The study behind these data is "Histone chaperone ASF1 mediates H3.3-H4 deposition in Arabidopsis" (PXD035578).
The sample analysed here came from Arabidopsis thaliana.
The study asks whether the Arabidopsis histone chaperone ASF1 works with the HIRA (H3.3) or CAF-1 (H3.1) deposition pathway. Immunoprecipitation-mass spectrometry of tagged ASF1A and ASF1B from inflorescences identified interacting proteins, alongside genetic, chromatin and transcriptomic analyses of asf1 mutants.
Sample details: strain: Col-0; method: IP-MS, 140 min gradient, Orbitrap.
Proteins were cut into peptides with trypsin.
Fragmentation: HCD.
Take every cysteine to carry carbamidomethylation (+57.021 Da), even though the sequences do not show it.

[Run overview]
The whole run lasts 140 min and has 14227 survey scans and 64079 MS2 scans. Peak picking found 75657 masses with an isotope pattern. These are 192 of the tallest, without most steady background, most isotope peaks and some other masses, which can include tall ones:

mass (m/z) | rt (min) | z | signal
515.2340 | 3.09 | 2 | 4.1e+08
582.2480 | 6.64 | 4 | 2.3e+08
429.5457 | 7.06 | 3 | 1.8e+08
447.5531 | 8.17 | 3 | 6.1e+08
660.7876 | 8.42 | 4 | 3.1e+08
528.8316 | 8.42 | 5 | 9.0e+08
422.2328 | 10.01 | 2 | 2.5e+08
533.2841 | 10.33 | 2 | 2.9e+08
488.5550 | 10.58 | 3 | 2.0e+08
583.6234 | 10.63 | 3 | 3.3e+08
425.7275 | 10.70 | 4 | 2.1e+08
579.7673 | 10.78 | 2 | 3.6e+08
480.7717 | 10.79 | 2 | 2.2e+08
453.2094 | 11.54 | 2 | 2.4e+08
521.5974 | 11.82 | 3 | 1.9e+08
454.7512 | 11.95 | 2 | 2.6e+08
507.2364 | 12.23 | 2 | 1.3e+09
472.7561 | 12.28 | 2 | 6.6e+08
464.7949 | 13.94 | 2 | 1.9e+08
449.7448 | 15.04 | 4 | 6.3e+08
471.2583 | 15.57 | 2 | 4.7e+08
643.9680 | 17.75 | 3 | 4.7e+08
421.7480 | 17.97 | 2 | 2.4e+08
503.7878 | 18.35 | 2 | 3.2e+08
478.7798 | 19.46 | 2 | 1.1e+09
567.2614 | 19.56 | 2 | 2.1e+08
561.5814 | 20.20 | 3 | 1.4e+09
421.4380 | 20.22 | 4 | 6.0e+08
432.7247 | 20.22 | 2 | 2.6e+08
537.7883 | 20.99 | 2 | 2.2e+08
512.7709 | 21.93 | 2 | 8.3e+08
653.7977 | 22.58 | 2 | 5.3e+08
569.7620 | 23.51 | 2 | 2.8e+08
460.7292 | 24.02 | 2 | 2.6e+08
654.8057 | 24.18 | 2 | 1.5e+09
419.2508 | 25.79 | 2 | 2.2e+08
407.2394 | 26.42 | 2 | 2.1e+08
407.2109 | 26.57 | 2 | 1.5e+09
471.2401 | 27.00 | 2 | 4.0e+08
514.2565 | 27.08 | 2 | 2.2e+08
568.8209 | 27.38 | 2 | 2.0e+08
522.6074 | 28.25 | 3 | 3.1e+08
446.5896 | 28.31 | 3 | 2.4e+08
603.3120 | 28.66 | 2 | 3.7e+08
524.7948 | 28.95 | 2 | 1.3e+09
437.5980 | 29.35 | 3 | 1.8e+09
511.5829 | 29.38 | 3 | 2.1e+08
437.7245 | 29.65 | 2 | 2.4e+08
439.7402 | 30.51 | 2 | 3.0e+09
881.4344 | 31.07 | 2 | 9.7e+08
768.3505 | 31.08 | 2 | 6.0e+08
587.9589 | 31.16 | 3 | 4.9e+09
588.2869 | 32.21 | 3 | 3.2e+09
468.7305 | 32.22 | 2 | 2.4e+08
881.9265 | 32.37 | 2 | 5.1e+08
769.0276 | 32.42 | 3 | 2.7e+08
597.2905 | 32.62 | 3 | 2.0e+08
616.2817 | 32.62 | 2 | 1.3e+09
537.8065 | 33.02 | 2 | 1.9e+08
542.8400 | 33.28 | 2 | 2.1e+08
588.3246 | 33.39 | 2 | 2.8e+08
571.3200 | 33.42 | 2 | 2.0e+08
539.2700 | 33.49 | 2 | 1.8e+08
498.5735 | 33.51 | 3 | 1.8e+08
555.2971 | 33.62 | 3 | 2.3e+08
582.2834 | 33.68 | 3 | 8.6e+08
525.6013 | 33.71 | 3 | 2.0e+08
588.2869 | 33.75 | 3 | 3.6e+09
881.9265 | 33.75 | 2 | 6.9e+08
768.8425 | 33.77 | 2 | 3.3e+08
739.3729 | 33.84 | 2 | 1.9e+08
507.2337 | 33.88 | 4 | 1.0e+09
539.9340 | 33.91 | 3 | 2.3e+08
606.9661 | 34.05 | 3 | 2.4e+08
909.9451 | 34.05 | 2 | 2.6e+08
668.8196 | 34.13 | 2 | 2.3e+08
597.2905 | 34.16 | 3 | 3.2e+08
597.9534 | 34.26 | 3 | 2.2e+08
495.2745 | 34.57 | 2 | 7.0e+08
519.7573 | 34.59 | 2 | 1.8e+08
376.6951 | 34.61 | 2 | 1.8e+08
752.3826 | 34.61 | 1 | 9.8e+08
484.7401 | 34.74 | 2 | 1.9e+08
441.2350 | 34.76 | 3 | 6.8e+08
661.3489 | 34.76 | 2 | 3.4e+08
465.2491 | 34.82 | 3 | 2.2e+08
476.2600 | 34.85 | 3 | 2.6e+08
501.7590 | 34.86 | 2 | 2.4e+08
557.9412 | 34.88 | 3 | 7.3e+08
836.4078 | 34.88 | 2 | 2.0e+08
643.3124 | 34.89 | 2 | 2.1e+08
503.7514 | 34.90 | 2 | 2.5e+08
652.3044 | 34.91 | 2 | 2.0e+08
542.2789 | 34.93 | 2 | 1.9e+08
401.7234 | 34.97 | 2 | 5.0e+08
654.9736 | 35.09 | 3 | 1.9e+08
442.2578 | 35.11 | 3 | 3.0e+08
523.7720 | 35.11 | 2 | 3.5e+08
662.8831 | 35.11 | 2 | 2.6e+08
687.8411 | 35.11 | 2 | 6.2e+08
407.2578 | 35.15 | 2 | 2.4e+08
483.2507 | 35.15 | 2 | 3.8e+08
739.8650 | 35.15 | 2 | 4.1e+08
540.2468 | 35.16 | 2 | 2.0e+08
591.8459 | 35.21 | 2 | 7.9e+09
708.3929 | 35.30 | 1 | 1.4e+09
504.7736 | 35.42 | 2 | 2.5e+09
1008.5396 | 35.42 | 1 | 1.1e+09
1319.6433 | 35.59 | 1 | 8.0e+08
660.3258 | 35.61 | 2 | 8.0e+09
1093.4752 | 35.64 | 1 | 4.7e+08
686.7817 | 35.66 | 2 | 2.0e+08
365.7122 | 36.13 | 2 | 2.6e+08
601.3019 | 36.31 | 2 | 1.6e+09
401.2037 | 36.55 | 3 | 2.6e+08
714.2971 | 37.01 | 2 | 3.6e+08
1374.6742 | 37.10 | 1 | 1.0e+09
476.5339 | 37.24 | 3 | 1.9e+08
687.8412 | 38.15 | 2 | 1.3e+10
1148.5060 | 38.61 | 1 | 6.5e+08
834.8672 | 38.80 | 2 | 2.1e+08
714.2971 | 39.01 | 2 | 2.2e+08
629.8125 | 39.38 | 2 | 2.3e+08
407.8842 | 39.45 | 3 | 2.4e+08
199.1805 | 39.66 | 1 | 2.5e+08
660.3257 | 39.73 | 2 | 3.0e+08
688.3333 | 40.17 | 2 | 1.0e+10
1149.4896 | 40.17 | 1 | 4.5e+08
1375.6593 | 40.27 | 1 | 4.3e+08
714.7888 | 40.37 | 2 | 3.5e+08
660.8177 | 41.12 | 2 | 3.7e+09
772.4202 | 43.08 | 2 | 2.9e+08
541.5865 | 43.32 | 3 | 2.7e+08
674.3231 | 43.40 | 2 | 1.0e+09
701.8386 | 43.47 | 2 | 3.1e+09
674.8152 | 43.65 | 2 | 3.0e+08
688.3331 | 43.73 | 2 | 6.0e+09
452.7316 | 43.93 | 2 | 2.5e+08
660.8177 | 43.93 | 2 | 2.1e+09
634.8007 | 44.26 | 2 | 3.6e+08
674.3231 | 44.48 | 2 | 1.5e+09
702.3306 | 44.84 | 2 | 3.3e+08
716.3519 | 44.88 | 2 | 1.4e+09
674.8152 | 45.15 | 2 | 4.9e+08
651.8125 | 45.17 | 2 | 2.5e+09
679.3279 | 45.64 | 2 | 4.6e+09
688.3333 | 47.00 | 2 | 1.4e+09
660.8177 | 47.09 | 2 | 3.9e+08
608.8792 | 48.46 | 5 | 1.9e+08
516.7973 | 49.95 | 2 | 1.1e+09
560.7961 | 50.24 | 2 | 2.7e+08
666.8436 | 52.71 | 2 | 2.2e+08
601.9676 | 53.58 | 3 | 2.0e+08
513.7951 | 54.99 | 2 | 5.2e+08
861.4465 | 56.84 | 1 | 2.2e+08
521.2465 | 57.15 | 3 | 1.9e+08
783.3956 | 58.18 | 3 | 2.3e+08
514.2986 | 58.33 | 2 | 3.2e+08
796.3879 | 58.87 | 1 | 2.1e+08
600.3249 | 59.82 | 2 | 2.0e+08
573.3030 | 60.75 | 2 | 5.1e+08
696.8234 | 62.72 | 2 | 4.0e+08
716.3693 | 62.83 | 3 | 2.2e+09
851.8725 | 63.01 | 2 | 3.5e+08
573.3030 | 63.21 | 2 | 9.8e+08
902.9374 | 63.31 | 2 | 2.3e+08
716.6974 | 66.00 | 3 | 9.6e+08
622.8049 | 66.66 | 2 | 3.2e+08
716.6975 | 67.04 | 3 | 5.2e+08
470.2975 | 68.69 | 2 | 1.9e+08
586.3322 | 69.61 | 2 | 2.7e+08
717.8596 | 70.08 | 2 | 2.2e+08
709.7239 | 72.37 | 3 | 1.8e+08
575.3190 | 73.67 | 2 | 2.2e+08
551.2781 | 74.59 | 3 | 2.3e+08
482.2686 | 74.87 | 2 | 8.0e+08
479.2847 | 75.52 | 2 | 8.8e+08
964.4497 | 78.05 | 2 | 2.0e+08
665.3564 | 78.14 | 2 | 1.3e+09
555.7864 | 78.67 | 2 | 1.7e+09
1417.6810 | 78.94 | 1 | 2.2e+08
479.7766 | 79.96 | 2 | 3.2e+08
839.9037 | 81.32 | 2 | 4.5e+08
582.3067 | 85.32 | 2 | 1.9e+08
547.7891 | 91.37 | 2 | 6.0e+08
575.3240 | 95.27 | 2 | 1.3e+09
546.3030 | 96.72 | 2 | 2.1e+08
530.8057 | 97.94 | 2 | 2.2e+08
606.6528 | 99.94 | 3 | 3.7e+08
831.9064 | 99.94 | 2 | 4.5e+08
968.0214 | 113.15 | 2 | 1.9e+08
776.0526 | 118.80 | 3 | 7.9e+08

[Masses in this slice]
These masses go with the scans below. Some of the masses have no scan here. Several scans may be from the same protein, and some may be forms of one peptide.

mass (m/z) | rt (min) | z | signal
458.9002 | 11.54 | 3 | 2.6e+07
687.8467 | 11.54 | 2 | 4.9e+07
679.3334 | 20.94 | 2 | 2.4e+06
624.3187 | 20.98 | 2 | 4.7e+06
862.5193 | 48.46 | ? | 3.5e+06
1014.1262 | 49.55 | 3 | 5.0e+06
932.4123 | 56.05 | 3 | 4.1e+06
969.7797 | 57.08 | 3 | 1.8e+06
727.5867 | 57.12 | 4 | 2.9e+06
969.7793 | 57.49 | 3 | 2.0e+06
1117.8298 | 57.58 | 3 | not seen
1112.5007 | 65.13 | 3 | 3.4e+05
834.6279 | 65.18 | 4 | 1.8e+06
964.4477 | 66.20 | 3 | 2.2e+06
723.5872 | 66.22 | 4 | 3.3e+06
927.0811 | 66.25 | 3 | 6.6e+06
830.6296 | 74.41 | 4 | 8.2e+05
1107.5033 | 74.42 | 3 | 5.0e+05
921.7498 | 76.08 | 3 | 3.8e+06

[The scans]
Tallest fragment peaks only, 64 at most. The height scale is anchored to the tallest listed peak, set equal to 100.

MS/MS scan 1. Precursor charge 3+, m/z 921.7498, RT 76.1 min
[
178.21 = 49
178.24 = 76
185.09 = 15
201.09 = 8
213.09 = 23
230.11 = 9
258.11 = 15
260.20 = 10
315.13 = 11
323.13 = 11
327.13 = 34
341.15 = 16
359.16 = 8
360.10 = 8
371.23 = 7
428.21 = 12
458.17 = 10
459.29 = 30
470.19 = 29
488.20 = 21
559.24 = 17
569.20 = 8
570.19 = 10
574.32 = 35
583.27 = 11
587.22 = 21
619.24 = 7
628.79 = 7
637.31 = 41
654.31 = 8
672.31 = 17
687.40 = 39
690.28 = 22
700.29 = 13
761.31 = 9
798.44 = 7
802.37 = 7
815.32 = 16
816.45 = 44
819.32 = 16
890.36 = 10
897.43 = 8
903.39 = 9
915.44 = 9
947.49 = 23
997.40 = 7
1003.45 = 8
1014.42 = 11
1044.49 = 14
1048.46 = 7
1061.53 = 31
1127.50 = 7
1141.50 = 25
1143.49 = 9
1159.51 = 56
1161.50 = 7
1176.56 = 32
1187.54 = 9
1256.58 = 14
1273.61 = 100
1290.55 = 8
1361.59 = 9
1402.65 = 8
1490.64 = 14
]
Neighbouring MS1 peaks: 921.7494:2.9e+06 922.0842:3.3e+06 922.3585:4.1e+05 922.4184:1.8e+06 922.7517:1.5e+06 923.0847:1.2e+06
Assignments: {"internal AE": 201.09, "b2-H2O": 213.09, "internal TQ": 230.11, "internal QE": 258.11, "y2": 260.20, "internal DAQ": 315.13, "internal PDN": 327.13, "b3-H2O": 341.15, "b3": 359.16, "internal DED": 360.10, "y3-NH3": 371.23, "internal IDAQ": 428.21, "internal PDNM": 458.17, "y4": 459.29, "b4-H2O": 470.19, "b4": 488.20, "y5": 574.32, "b5-H2O": 583.27, "internal PDNME": 587.22, "y11-NH3²⁺": 628.79, "y11²⁺": 637.31, "b6-H2O": 654.31, "b6": 672.31, "y6": 687.40, "internal PDNMEI": 700.29, "y7-H2O": 798.44, "y21³⁺": 802.37, "y7": 816.45, "b8-H2O": 897.43, "b8": 915.44, "y8": 947.49, "b9": 1044.49, "y9": 1061.53, "b10-H2O": 1141.50, "b10": 1159.51, "y10": 1176.56, "y11-NH3": 1256.58, "y11": 1273.61, "b11": 1290.55, "b12": 1361.59, "y12": 1402.65, "b13": 1490.64}
Proposed peptides:
* ETQELAKDEDMAEPDNMEIDAQIK - 0.99
From: DEK domain-containing chromatin-associated protein 3 (DEK3, Q9SUA1)

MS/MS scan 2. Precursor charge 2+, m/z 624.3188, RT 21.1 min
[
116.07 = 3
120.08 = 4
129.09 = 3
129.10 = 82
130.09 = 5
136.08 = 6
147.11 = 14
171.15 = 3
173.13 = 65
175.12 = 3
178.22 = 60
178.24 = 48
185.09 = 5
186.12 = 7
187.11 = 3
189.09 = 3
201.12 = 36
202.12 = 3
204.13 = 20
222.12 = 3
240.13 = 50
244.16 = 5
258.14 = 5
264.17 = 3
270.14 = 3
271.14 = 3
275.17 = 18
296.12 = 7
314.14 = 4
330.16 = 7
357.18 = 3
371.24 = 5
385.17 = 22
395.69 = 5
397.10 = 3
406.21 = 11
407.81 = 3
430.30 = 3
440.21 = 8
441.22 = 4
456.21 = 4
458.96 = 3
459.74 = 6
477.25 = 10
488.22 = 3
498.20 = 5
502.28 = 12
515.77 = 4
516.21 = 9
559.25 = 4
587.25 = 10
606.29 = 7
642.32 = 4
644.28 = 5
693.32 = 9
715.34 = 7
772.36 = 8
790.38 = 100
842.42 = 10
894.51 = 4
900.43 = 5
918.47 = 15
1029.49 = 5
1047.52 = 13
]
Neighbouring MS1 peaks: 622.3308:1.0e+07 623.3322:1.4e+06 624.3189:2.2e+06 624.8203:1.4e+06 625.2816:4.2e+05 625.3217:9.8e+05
Assignments: {"y1-H2O": 129.10, "y1-NH3": 130.09, "y1": 147.11, "a2": 173.13, "internal PS": 185.09, "y2-H2O": 186.12, "y2-NH3": 187.11, "b2": 201.12, "b2 13C": 202.12, "y2": 204.13, "y3-NH3": 258.14, "y3": 275.17, "internal PSE-H2O": 296.12, "internal PSE": 314.14, "b3": 330.16, "internal PSEA": 385.17, "y8²⁺": 395.69, "y4": 406.21, "y9²⁺": 459.74, "y5": 477.25, "internal PSEAM": 516.21, "internal PSEAMA": 587.25, "y6": 606.29, "y7": 693.32, "y8-H2O": 772.36, "y8": 790.38, "b8": 842.42, "y9": 918.47, "y10-H2O": 1029.49, "y10": 1047.52}
Proposed peptides:
* SLEKPSEAMAGK - 0.99
From: DEK domain-containing chromatin-associated protein 3 (DEK3, Q9SUA1)

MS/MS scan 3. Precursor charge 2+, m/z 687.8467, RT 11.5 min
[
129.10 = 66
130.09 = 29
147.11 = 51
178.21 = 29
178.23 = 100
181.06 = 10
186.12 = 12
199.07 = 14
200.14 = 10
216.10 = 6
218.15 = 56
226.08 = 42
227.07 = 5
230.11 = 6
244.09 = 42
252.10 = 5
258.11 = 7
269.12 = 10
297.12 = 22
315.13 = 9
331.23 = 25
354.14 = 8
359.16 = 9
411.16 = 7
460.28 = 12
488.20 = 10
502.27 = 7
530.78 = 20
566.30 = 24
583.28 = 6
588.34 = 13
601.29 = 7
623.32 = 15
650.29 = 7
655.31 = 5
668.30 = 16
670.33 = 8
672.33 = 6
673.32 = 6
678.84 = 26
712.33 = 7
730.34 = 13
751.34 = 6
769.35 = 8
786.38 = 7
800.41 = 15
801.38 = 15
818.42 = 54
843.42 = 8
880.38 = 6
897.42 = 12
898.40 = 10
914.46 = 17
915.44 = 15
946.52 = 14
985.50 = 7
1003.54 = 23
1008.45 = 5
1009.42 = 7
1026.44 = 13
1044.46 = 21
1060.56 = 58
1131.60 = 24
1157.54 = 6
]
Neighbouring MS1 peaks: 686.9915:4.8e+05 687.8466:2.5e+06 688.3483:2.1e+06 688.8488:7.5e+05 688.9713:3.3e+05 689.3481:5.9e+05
Assignments: {"y1-H2O": 129.10, "y1-NH3": 130.09, "y1": 147.11, "internal GK": 186.12, "y2-H2O": 200.14, "a2": 216.10, "y2": 218.15, "b2-H2O": 226.08, "b2-NH3": 227.07, "internal TQ": 230.11, "b2": 244.09, "internal QE": 258.11, "b3-H2O": 297.12, "b3": 315.13, "y3": 331.23, "b4-H2O": 354.14, "internal ETQ": 359.16, "b5-H2O": 411.16, "y4": 460.28, "internal ETQE": 488.20, "y9²⁺": 502.27, "y10²⁺": 530.78, "y11²⁺": 566.30, "y5": 588.34, "y12²⁺": 623.32, "b7-H2O": 668.30, "p-H2O²⁺": 678.84, "b8-H2O": 769.35, "y7-H2O": 800.41, "y7": 818.42, "y8": 946.52, "y9": 1003.54, "b10-H2O": 1026.44, "b10": 1044.46, "y10": 1060.56, "y11": 1131.60, "b11": 1157.54}
Proposed peptides:
* ENAGGKETQELAK - 0.99
From: DEK domain-containing chromatin-associated protein 3 (DEK3, Q9SUA1)

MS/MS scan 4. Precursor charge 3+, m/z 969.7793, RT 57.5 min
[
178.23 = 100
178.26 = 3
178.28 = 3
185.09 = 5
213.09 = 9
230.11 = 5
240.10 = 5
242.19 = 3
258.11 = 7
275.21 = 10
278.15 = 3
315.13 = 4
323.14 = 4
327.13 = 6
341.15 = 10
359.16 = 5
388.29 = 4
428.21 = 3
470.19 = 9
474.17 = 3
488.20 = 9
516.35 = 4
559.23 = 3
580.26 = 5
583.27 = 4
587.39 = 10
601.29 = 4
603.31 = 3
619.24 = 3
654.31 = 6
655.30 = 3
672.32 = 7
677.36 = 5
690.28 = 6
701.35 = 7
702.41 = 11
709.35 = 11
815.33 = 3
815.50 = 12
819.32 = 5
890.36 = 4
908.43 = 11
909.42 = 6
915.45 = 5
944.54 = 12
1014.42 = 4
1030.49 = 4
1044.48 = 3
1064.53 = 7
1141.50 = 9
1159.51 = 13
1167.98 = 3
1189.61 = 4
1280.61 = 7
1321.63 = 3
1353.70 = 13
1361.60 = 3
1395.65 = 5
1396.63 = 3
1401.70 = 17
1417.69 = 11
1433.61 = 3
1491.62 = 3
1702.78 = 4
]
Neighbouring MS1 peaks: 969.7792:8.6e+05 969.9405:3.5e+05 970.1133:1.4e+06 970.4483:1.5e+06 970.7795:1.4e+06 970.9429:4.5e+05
Relative to scan 1, this peptide measures about 144.09 Da heavier. The peaks in common include that scan's b3, b4, b6, b8, b9, b10 and b12. Shifted by that mass, divided by the ion's charge: scan 1's y11 to 1417.69 (y12 here), y11²⁺ to 709.35 (y12²⁺ here).
Assignments: {"b2-H2O": 213.09, "y2": 275.21, "internal DAQ": 315.13, "internal PDN": 327.13, "b3-H2O": 341.15, "b3": 359.16, "y3": 388.29, "internal IDAQ": 428.21, "b4-H2O": 470.19, "internal PDNM(ox)": 474.17, "b4": 488.20, "y4": 516.35, "b10²⁺": 580.26, "b5-H2O": 583.27, "y5": 587.39, "b5": 601.29, "y10²⁺": 603.31, "b6-H2O": 654.31, "b6-NH3": 655.30, "b6": 672.32, "y6": 702.41, "y12²⁺": 709.35, "y7": 815.50, "b8": 915.45, "y8": 944.54, "b9": 1044.48, "b10-H2O": 1141.50, "b10": 1159.51, "y12-CH4SO": 1353.70, "b12": 1361.60, "y12": 1417.69}
Proposed peptides:
* ETQELAKDEDMAEPDNM(ox)EIDAQIKK - 0.65
* ETQELAKDEDM(ox)AEPDNMEIDAQIKK - 0.35
Localization is not certain.
From: DEK domain-containing chromatin-associated protein 3 (DEK3, Q9SUA1)

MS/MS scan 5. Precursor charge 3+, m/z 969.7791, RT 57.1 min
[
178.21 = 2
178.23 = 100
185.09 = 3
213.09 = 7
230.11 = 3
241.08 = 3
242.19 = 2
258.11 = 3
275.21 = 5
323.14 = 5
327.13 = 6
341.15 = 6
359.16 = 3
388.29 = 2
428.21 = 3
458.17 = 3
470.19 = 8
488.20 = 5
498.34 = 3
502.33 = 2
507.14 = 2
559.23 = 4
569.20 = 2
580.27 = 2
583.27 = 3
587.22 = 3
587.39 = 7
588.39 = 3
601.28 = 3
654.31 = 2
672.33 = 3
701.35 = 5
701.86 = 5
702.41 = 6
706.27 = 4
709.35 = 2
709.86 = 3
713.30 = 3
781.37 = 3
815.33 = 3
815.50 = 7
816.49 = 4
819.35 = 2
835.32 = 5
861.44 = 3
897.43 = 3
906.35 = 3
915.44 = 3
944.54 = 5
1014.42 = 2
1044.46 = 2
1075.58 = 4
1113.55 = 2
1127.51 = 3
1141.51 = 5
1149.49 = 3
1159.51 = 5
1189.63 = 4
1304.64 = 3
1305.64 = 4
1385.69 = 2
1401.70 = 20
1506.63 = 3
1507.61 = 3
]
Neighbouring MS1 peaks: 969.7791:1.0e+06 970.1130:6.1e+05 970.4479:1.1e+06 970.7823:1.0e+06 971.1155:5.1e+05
Against scan 1, the neutral mass is about 144.09 Da heavier. Shared peaks include scan 1's b3, b4, b6, b8 and b10.
Assignments: {"b2-H2O": 213.09, "y2": 275.21, "internal PDN": 327.13, "b3-H2O": 341.15, "b3": 359.16, "y3": 388.29, "internal PDNM": 458.17, "b4-H2O": 470.19, "b4": 488.20, "y4-H2O": 498.34, "internal DEDM(ox)": 507.14, "b5-H2O": 583.27, "y5": 587.39, "b5": 601.28, "b6-H2O": 654.31, "b6": 672.33, "y12²⁺": 701.35, "y6": 702.41, "y7": 815.50, "b8-H2O": 897.43, "b8": 915.44, "y8": 944.54, "y9": 1075.58, "b10-H2O": 1141.51, "b10": 1159.51, "y10": 1189.63, "y11": 1304.64, "y11 13C": 1305.64, "y12": 1401.70, "b13": 1506.63}
Proposed peptides:
* ETQELAKDEDM(ox)AEPDNMEIDAQIKK - 0.99
From: DEK domain-containing chromatin-associated protein 3 (DEK3, Q9SUA1)

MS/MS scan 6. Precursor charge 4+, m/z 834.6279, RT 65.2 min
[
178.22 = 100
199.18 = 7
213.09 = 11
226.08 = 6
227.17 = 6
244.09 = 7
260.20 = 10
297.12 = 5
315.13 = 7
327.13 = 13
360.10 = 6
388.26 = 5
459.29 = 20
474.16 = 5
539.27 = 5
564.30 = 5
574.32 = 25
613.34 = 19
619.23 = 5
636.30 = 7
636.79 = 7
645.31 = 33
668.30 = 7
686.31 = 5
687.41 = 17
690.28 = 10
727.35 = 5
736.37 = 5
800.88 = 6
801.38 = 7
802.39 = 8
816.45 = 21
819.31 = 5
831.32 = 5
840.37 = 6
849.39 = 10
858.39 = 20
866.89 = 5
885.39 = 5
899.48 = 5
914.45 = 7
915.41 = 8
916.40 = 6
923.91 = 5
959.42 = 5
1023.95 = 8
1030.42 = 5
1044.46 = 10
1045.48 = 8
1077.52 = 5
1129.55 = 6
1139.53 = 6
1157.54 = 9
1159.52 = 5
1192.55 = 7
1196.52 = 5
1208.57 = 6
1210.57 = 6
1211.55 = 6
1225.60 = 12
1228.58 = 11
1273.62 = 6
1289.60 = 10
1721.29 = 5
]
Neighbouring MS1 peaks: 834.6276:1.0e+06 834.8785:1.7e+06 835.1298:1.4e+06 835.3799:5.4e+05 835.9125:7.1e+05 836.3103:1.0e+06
Against scan 1, this peptide measures about 572.25 Da heavier. The peaks in common include that scan's y2, y4, y5, y6 and y7.
Assignments: {"internal PD": 213.09, "b2-H2O": 226.08, "b2": 244.09, "y2": 260.20, "b3-H2O": 297.12, "b3": 315.13, "internal PDN": 327.13, "internal DED": 360.10, "y3": 388.26, "y4": 459.29, "y9²⁺": 539.27, "y5": 574.32, "y11-H2O²⁺": 636.30, "y11-NH3²⁺": 636.79, "y11²⁺": 645.31, "b7-H2O": 668.30, "b7": 686.31, "y6": 687.41, "b14-H2O²⁺": 727.35, "b14²⁺": 736.37, "b15²⁺": 800.88, "b15²⁺ 13C": 801.38, "y7": 816.45, "b16-H2O²⁺": 849.39, "b16²⁺": 858.39, "b9": 915.41, "b17²⁺": 923.91, "b18²⁺": 959.42, "b19²⁺": 1023.95, "b10": 1044.46, "y9": 1077.52, "a11": 1129.55, "b11-H2O": 1139.53, "b11": 1157.54, "y10": 1192.55, "b12-H2O": 1210.57, "b12-NH3": 1211.55, "y11-CH4SO": 1225.60, "b12": 1228.58, "y11": 1289.60}
Proposed peptides:
* ENAGGKETQELAKDEDMAEPDNM(ox)EIDAQIK - 0.99
From: DEK domain-containing chromatin-associated protein 3 (DEK3, Q9SUA1)

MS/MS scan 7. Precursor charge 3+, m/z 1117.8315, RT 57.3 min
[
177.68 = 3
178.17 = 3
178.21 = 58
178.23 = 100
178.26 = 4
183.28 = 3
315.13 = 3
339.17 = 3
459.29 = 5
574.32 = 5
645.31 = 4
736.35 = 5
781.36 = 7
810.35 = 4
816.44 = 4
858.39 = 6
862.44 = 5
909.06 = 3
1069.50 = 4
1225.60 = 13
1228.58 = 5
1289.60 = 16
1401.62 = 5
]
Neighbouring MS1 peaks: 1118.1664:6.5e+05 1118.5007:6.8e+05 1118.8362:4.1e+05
Compared with scan 6, the neutral mass is about 15.99 Da heavier. Recurring here: scan 6's b3, b12, b16²⁺, y4, y5, y7, y11 and y11²⁺.
Assignments: {"b3": 315.13, "y4": 459.29, "y5": 574.32, "y11²⁺": 645.31, "b14²⁺": 736.35, "y14-NH3²⁺": 810.35, "y7": 816.44, "b16²⁺": 858.39, "y11-CH4SO": 1225.60, "b12": 1228.58, "y11": 1289.60, "y12-NH3": 1401.62}
Proposed peptides:
* ENAGGKETQELAKDEDM(ox)AEPDNM(ox)EIDAQIK - 0.90
From: DEK domain-containing chromatin-associated protein 3 (DEK3, Q9SUA1)

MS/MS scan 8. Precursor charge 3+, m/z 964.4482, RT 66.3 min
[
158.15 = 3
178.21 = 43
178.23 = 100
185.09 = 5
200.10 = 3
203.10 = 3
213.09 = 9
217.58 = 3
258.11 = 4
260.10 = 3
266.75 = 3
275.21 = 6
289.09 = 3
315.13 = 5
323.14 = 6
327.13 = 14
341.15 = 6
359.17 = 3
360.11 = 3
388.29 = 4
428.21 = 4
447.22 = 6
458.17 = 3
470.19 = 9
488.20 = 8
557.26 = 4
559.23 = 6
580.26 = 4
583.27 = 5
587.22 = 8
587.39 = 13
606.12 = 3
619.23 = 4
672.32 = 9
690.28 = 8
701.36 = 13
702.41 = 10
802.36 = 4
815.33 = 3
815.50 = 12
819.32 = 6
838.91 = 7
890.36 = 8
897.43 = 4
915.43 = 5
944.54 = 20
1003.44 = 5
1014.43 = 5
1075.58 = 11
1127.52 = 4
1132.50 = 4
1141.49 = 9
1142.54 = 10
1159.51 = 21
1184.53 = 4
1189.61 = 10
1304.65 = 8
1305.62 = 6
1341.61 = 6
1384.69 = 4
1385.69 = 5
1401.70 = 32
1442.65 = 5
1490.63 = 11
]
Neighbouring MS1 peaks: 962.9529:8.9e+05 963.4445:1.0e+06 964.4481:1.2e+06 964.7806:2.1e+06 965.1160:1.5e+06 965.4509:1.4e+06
Compared with scan 5, this peptide measures about 15.99 Da lighter. Shared peaks include that scan's y6, y7, y8, y9, y10, y11, y12 and y12²⁺. Shifted by that mass: that scan's b13 to 1490.63.
Assignments: {"internal AQ": 200.10, "a2": 203.10, "b2-H2O": 213.09, "internal QE": 258.11, "y2": 275.21, "internal DAQ": 315.13, "internal PDN": 327.13, "b3-H2O": 341.15, "internal DED": 360.11, "y3": 388.29, "internal IDAQ": 428.21, "b4-H2O": 470.19, "b4": 488.20, "b10²⁺": 580.26, "b5-H2O": 583.27, "internal PDNME": 587.22, "y5": 587.39, "b6": 672.32, "y12²⁺": 701.36, "y6": 702.41, "y7": 815.50, "b8-H2O": 897.43, "b8": 915.43, "y8": 944.54, "y9": 1075.58, "b10-H2O": 1141.49, "b10": 1159.51, "y10": 1189.61, "y11": 1304.65, "y12-NH3": 1384.69, "y12-NH3 13C": 1385.69, "y12": 1401.70, "b13": 1490.63}
Proposed peptides:
* ETQELAKDEDMAEPDNMEIDAQIKK - 0.99
From: DEK domain-containing chromatin-associated protein 3 (DEK3, Q9SUA1)

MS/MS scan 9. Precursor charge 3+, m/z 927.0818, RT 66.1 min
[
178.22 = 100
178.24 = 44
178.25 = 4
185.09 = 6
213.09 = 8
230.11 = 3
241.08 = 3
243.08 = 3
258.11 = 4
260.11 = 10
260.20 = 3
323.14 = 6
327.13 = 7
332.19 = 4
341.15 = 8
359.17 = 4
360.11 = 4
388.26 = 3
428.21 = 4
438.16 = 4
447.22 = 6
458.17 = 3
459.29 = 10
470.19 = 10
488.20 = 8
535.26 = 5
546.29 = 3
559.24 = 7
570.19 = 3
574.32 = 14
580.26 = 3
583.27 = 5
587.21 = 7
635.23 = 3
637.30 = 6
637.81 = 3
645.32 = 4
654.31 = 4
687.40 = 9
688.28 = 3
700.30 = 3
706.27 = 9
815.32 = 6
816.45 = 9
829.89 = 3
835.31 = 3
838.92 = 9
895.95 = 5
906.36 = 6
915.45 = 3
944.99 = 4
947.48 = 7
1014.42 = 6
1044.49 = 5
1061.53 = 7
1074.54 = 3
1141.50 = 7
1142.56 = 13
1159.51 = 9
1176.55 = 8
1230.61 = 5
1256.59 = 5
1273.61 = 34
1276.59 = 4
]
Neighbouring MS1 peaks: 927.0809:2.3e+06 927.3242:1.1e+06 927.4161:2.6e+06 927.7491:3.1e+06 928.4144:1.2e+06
Relative to scan 1, the neutral mass is about 16.00 Da heavier. Shared peaks include scan 1's y5, y6, y7, y8, y9, y10, y11 and y11²⁺.
Assignments: {"b2-H2O": 213.09, "y2": 260.20, "internal PDN": 327.13, "b3-H2O": 341.15, "internal DED": 360.11, "y3": 388.26, "internal IDAQ": 428.21, "internal PDNM": 458.17, "y4": 459.29, "b4-H2O": 470.19, "b4": 488.20, "y5": 574.32, "b10²⁺": 580.26, "b5-H2O": 583.27, "internal PDNME": 587.21, "y11²⁺": 637.30, "b6-H2O": 654.31, "y6": 687.40, "internal PDNMEI": 700.30, "y7": 816.45, "b8": 915.45, "y8": 947.48, "b9": 1044.49, "y9": 1061.53, "b10-H2O": 1141.50, "b10": 1159.51, "y10": 1176.55, "y11-NH3": 1256.59, "y11": 1273.61}
Proposed peptides:
* ETQELAKDEDM(ox)AEPDNMEIDAQIK - 0.99
From: DEK domain-containing chromatin-associated protein 3 (DEK3, Q9SUA1)

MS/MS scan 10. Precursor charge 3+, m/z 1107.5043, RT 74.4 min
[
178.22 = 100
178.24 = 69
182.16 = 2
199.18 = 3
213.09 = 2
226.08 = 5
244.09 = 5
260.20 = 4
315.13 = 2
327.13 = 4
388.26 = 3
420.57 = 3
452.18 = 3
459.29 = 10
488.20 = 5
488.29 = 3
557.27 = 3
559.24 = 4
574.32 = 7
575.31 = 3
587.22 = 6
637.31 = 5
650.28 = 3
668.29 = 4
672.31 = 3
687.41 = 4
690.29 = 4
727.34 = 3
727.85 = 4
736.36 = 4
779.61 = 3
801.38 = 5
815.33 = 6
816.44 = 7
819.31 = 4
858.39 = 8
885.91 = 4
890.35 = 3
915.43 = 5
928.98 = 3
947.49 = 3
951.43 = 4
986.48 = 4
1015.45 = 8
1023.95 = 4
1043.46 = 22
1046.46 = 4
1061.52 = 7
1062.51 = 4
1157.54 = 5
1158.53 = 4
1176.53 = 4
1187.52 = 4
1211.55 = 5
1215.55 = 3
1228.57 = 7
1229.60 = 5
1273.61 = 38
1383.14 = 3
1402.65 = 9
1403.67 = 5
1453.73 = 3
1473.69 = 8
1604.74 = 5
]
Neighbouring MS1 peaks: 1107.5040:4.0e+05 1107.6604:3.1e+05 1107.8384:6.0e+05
Assignments: {"b2-H2O": 226.08, "b2": 244.09, "y2": 260.20, "b3": 315.13, "internal PDN": 327.13, "y3": 388.26, "y4": 459.29, "b6": 557.27, "y5": 574.32, "internal PDNME": 587.22, "y11²⁺": 637.31, "b7-H2O": 668.29, "y6": 687.41, "b14-H2O²⁺": 727.34, "b14-NH3²⁺": 727.85, "b14²⁺": 736.36, "y7": 816.44, "b16²⁺": 858.39, "b9": 915.43, "y8": 947.49, "b19-NH3²⁺": 1015.45, "b19²⁺": 1023.95, "y18²⁺": 1046.46, "y9": 1061.52, "b11": 1157.54, "y10-H2O": 1158.53, "y10": 1176.53, "b12-NH3": 1211.55, "b12": 1228.57, "y11": 1273.61, "y12": 1402.65, "y13": 1473.69, "y14": 1604.74}
Proposed peptides:
* ENAGGKETQELAKDEDMAEPDNMEIDAQIK selected as M+1 - 0.99
From: DEK domain-containing chromatin-associated protein 3 (DEK3, Q9SUA1)

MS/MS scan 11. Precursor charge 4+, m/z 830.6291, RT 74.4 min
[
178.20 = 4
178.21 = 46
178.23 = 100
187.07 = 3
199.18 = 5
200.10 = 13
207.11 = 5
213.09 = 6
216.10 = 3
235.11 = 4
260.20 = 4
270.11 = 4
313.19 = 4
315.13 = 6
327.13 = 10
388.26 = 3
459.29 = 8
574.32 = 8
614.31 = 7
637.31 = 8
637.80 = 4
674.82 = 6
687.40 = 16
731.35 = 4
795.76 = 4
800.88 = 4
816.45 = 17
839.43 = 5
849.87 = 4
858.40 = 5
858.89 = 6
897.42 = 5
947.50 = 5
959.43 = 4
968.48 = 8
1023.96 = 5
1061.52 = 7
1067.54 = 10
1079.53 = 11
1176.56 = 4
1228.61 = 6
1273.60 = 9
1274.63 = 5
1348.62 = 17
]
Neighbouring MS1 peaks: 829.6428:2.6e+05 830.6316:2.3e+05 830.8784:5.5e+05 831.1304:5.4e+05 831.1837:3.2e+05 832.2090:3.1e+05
Relative to scan 6, the neutral mass is about 16.00 Da lighter. Recurring here: that scan's b18²⁺, b19²⁺, y2, y3, y4, y5, y6 and y7. Moved by the same mass, divided by the ion's charge: scan 6's y9 to 1061.52, y10 to 1176.56, y11 to 1273.60, y11²⁺ to 637.31.
Assignments: {"a2": 216.10, "y2": 260.20, "b3": 315.13, "internal PDN": 327.13, "y3": 388.26, "y4": 459.29, "y5": 574.32, "y11²⁺": 637.31, "y6": 687.40, "b15²⁺": 800.88, "y7": 816.45, "b16-NH3²⁺": 849.87, "b16²⁺": 858.40, "b9-H2O": 897.42, "y8": 947.50, "b18²⁺": 959.43, "b19²⁺": 1023.96, "y9": 1061.52, "y10": 1176.56, "y11": 1273.60}
Proposed peptides:
* ENAGGKETQELAKDEDMAEPDNMEIDAQIK - 0.90
From: DEK domain-containing chromatin-associated protein 3 (DEK3, Q9SUA1)

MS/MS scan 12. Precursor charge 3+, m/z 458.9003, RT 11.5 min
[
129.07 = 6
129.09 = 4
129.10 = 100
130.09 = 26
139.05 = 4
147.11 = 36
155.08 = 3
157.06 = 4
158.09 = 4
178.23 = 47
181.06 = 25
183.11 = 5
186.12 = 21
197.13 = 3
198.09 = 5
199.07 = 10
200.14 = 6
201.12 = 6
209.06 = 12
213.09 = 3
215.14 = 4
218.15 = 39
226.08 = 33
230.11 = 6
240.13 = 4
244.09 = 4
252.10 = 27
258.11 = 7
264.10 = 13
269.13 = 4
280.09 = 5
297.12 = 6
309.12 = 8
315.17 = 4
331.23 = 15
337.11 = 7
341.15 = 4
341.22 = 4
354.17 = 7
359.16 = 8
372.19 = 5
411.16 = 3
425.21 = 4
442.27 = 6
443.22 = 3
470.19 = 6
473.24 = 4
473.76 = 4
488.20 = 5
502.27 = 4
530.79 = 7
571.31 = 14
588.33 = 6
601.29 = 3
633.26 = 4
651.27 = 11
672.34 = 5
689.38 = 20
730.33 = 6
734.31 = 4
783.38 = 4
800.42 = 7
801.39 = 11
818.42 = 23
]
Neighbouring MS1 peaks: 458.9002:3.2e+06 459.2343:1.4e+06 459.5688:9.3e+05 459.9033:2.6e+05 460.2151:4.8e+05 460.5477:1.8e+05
The same neutral mass as scan 3, in a different charge state and at about the same time. The peaks in common include scan 3's b2, y1, y2, y3, y5, y7, y9²⁺ and y10²⁺.
Assignments: {"y1-H2O": 129.10, "y1-NH3": 130.09, "y1": 147.11, "y2-H2O": 200.14, "y2-NH3": 201.12, "y2": 218.15, "b2-H2O": 226.08, "b2": 244.09, "b3-H2O": 297.12, "internal GKE": 315.17, "y3": 331.23, "internal ETQ-H2O": 341.15, "internal ETQ": 359.16, "internal GGKE": 372.19, "b5-H2O": 411.16, "y4-H2O": 442.27, "y8²⁺": 473.76, "internal ETQE": 488.20, "y9²⁺": 502.27, "y10²⁺": 530.79, "y5-NH3": 571.31, "y5": 588.33, "y6": 689.38, "y7-H2O": 800.42, "y7-NH3": 801.39, "y7": 818.42}
Proposed peptides:
* ENAGGKETQELAK - 0.99
From: DEK domain-containing chromatin-associated protein 3 (DEK3, Q9SUA1)

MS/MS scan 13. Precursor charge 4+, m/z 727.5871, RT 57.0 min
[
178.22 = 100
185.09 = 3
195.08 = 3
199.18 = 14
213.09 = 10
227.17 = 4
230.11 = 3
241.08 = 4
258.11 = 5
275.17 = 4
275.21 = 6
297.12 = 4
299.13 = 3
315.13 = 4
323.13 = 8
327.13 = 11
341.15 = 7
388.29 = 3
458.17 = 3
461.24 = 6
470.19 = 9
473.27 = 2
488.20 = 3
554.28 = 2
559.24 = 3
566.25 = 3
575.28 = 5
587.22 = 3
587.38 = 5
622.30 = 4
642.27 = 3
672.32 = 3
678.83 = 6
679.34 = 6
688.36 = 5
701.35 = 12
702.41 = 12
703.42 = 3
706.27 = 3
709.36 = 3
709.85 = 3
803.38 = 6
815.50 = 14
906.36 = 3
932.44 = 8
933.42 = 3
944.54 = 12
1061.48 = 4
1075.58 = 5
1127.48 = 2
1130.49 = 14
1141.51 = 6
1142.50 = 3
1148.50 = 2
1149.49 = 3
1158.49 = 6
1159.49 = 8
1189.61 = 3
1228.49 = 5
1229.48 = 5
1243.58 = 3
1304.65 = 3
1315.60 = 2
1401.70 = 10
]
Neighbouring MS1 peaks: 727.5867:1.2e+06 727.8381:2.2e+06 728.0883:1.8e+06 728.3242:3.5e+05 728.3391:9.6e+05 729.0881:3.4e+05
The same neutral mass as scan 5, in a different charge state and at about the same time. Recurring here: scan 5's y6, y7, y8, y9, y10, y11, y12 and y12²⁺.
Assignments: {"b2-H2O": 213.09, "y2": 275.21, "internal DAQ": 315.13, "internal PDN": 327.13, "b3-H2O": 341.15, "y3": 388.29, "internal PDNM": 458.17, "b4-H2O": 470.19, "b4": 488.20, "y5": 587.38, "b6": 672.32, "y12²⁺": 701.35, "y6": 702.41, "y7": 815.50, "y16²⁺": 932.44, "y8": 944.54, "y9": 1075.58, "b10-H2O": 1141.51, "b10-NH3": 1142.50, "b10": 1159.49, "y10": 1189.61, "y11": 1304.65, "y12": 1401.70}
Proposed peptides:
* ETQELAKDEDM(ox)AEPDNMEIDAQIKK - 0.99
From: DEK domain-containing chromatin-associated protein 3 (DEK3, Q9SUA1)

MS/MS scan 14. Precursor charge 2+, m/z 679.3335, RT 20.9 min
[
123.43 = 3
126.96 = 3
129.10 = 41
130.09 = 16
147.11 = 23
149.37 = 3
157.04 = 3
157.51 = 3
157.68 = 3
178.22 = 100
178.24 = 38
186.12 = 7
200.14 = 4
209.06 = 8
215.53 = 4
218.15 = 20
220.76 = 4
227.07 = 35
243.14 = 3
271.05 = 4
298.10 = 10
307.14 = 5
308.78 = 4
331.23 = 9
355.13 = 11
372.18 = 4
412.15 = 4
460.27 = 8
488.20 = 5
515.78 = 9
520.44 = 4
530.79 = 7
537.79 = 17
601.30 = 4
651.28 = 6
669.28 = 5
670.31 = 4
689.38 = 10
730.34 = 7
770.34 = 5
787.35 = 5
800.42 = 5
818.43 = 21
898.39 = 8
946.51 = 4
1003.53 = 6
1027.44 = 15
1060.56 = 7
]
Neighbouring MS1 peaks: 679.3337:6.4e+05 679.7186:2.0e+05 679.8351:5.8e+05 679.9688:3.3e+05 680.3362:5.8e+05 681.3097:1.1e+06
Relative to scan 3, this peptide measures about 17.03 Da lighter. Recurring here: scan 3's y2, y3, y4, y7, y8, y9, y10 and y10²⁺. Shifted by that mass: scan 3's b2 to 227.07, b3 to 298.10, b10 to 1027.44.
Assignments: {"y1-H2O": 129.10, "y1-NH3": 130.09, "y1": 147.11, "internal GK": 186.12, "y2-H2O": 200.14, "b2-H2O": 209.06, "y2": 218.15, "b2": 227.07, "b3": 298.10, "y3": 331.23, "b4": 355.13, "b5": 412.15, "y4": 460.27, "internal ETQE": 488.20, "y10²⁺": 530.79, "b7-H2O": 651.28, "b7": 669.28, "y6": 689.38, "b8": 770.34, "y7-H2O": 800.42, "y7": 818.43, "b9": 898.39, "y8": 946.51, "y9": 1003.53, "b10": 1027.44, "y10": 1060.56}
Proposed peptides:
* EN(-nh3)AGGKETQELAK - 0.75
From: DEK domain-containing chromatin-associated protein 3 (DEK3, Q9SUA1), if the peptide is right

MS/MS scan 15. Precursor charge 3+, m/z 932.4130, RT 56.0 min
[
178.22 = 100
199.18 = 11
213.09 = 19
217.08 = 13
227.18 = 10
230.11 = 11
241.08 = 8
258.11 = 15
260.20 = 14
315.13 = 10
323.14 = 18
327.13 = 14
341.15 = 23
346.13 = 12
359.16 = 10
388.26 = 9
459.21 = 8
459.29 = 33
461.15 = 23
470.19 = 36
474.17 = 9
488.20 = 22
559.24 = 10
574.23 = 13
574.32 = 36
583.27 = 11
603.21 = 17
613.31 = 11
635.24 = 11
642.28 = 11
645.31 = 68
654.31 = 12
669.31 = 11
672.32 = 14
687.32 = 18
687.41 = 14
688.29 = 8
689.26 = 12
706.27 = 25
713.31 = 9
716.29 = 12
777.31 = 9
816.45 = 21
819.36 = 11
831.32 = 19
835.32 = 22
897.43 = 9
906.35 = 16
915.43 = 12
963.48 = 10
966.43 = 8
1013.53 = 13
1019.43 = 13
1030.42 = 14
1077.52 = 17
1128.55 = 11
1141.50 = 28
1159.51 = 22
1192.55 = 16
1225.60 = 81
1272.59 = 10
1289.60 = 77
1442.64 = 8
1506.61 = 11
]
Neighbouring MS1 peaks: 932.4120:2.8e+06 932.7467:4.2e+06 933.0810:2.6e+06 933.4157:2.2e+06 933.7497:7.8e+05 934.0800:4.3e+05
Against scan 9, the neutral mass is about 15.99 Da heavier. Shared peaks include that scan's b8, b10, y2, y3, y4, y5, y6 and y7. Moved by the same mass, divided by the ion's charge: scan 9's y8 to 963.48, y9 to 1077.52, y10 to 1192.55, y11 to 1289.60, y11²⁺ to 645.31.
Assignments: {"b2-H2O": 213.09, "internal TQ": 230.11, "internal QE": 258.11, "y2": 260.20, "internal DAQ": 315.13, "internal PDN": 327.13, "b3-H2O": 341.15, "b3": 359.16, "y3": 388.26, "y4": 459.29, "b4-H2O": 470.19, "internal PDNM(ox)": 474.17, "b4": 488.20, "y5": 574.32, "b5-H2O": 583.27, "internal PDNM(ox)E": 603.21, "y11-CH4SO²⁺": 613.31, "y11²⁺": 645.31, "b6-H2O": 654.31, "b6": 672.32, "y6": 687.41, "internal PDNM(ox)EI": 716.29, "y7": 816.45, "b8-H2O": 897.43, "b8": 915.43, "y8": 963.48, "y9-CH4SO": 1013.53, "y9": 1077.52, "y10-CH4SO": 1128.55, "b10-H2O": 1141.50, "b10": 1159.51, "y10": 1192.55, "y11-CH4SO": 1225.60, "y11-NH3": 1272.59, "y11": 1289.60, "b13": 1506.61}
Proposed peptides:
* ETQELAKDEDM(ox)AEPDNM(ox)EIDAQIK - 0.99
From: DEK domain-containing chromatin-associated protein 3 (DEK3, Q9SUA1)

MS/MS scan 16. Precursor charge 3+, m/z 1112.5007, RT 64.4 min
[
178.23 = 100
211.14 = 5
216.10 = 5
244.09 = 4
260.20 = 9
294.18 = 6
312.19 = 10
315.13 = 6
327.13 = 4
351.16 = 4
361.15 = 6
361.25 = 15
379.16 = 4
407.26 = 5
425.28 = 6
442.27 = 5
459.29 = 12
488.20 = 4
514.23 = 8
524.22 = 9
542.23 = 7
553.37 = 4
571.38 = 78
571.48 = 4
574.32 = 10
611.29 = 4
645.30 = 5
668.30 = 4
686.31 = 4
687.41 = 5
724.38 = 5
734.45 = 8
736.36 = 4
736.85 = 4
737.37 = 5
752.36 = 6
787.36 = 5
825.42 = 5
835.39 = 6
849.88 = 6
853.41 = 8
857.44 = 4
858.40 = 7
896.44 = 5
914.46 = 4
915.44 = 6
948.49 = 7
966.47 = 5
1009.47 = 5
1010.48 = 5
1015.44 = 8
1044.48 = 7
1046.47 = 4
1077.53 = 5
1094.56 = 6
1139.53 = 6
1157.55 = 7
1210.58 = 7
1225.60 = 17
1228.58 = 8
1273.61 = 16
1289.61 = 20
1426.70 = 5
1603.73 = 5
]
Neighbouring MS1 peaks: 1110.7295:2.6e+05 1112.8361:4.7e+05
The same neutral mass as scan 6, at another charge. Shared peaks include scan 6's b16²⁺, y2, y4, y5, y6, y9, y11 and y11²⁺.
Assignments: {"a2": 216.10, "b2": 244.09, "y2": 260.20, "b3": 315.13, "internal PDN": 327.13, "y4-NH3": 442.27, "y4": 459.29, "internal ETQE": 488.20, "b10-NH3²⁺": 514.23, "y5": 574.32, "y11²⁺": 645.30, "b7-H2O": 668.30, "b7": 686.31, "y6": 687.41, "b14²⁺": 736.36, "b8": 787.36, "b16-NH3²⁺": 849.88, "b16²⁺": 858.40, "b19-NH3²⁺": 1015.44, "b10": 1044.48, "y9": 1077.53, "b11-H2O": 1139.53, "b11": 1157.55, "b12-H2O": 1210.58, "y11-CH4SO": 1225.60, "b12": 1228.58, "y11": 1289.61, "y29²⁺": 1603.73}
Proposed peptides:
* ENAGGKETQELAKDEDMAEPDNM(ox)EIDAQIK - 0.98
From: DEK domain-containing chromatin-associated protein 3 (DEK3, Q9SUA1)

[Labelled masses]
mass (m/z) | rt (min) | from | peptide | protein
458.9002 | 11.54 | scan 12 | ENAGGKETQELAK | DEK3
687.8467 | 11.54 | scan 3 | ENAGGKETQELAK | DEK3
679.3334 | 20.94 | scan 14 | EN(-nh3)AGGKETQELAK (uncertain) | DEK3, if the peptide is right
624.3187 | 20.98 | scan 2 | SLEKPSEAMAGK | DEK3
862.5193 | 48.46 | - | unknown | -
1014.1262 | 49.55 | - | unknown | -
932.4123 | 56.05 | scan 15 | ETQELAKDEDM(ox)AEPDNM(ox)EIDAQIK | DEK3
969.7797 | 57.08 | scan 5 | ETQELAKDEDM(ox)AEPDNMEIDAQIKK | DEK3
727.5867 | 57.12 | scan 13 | ETQELAKDEDM(ox)AEPDNMEIDAQIKK | DEK3
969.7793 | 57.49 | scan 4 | ETQELAKDEDMAEPDNM(ox)EIDAQIKK (site uncertain) | DEK3
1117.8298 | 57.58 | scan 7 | ENAGGKETQELAKDEDM(ox)AEPDNM(ox)EIDAQIK | DEK3
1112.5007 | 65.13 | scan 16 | ENAGGKETQELAKDEDMAEPDNM(ox)EIDAQIK | DEK3
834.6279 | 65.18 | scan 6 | ENAGGKETQELAKDEDMAEPDNM(ox)EIDAQIK | DEK3
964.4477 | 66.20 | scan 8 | ETQELAKDEDMAEPDNMEIDAQIKK | DEK3
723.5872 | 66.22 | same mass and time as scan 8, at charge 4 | ETQELAKDEDMAEPDNMEIDAQIKK | DEK3
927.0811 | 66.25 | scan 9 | ETQELAKDEDM(ox)AEPDNMEIDAQIK | DEK3
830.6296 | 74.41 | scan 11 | ENAGGKETQELAKDEDMAEPDNMEIDAQIK | DEK3
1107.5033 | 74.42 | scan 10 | ENAGGKETQELAKDEDMAEPDNMEIDAQIK selected as M+1 | DEK3
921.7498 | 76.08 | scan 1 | ETQELAKDEDMAEPDNMEIDAQIK | DEK3

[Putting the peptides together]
- Scans 1, 2, 3, 4, 5, 6, 7, 8, 9, 10, 11, 12, 13, 15 and 16: 5 peptides of DEK domain-containing chromatin-associated protein 3 (DEK3, Q9SUA1). These scans cover residues 18-60 of its 763 residues. Scan 14 may belong here too.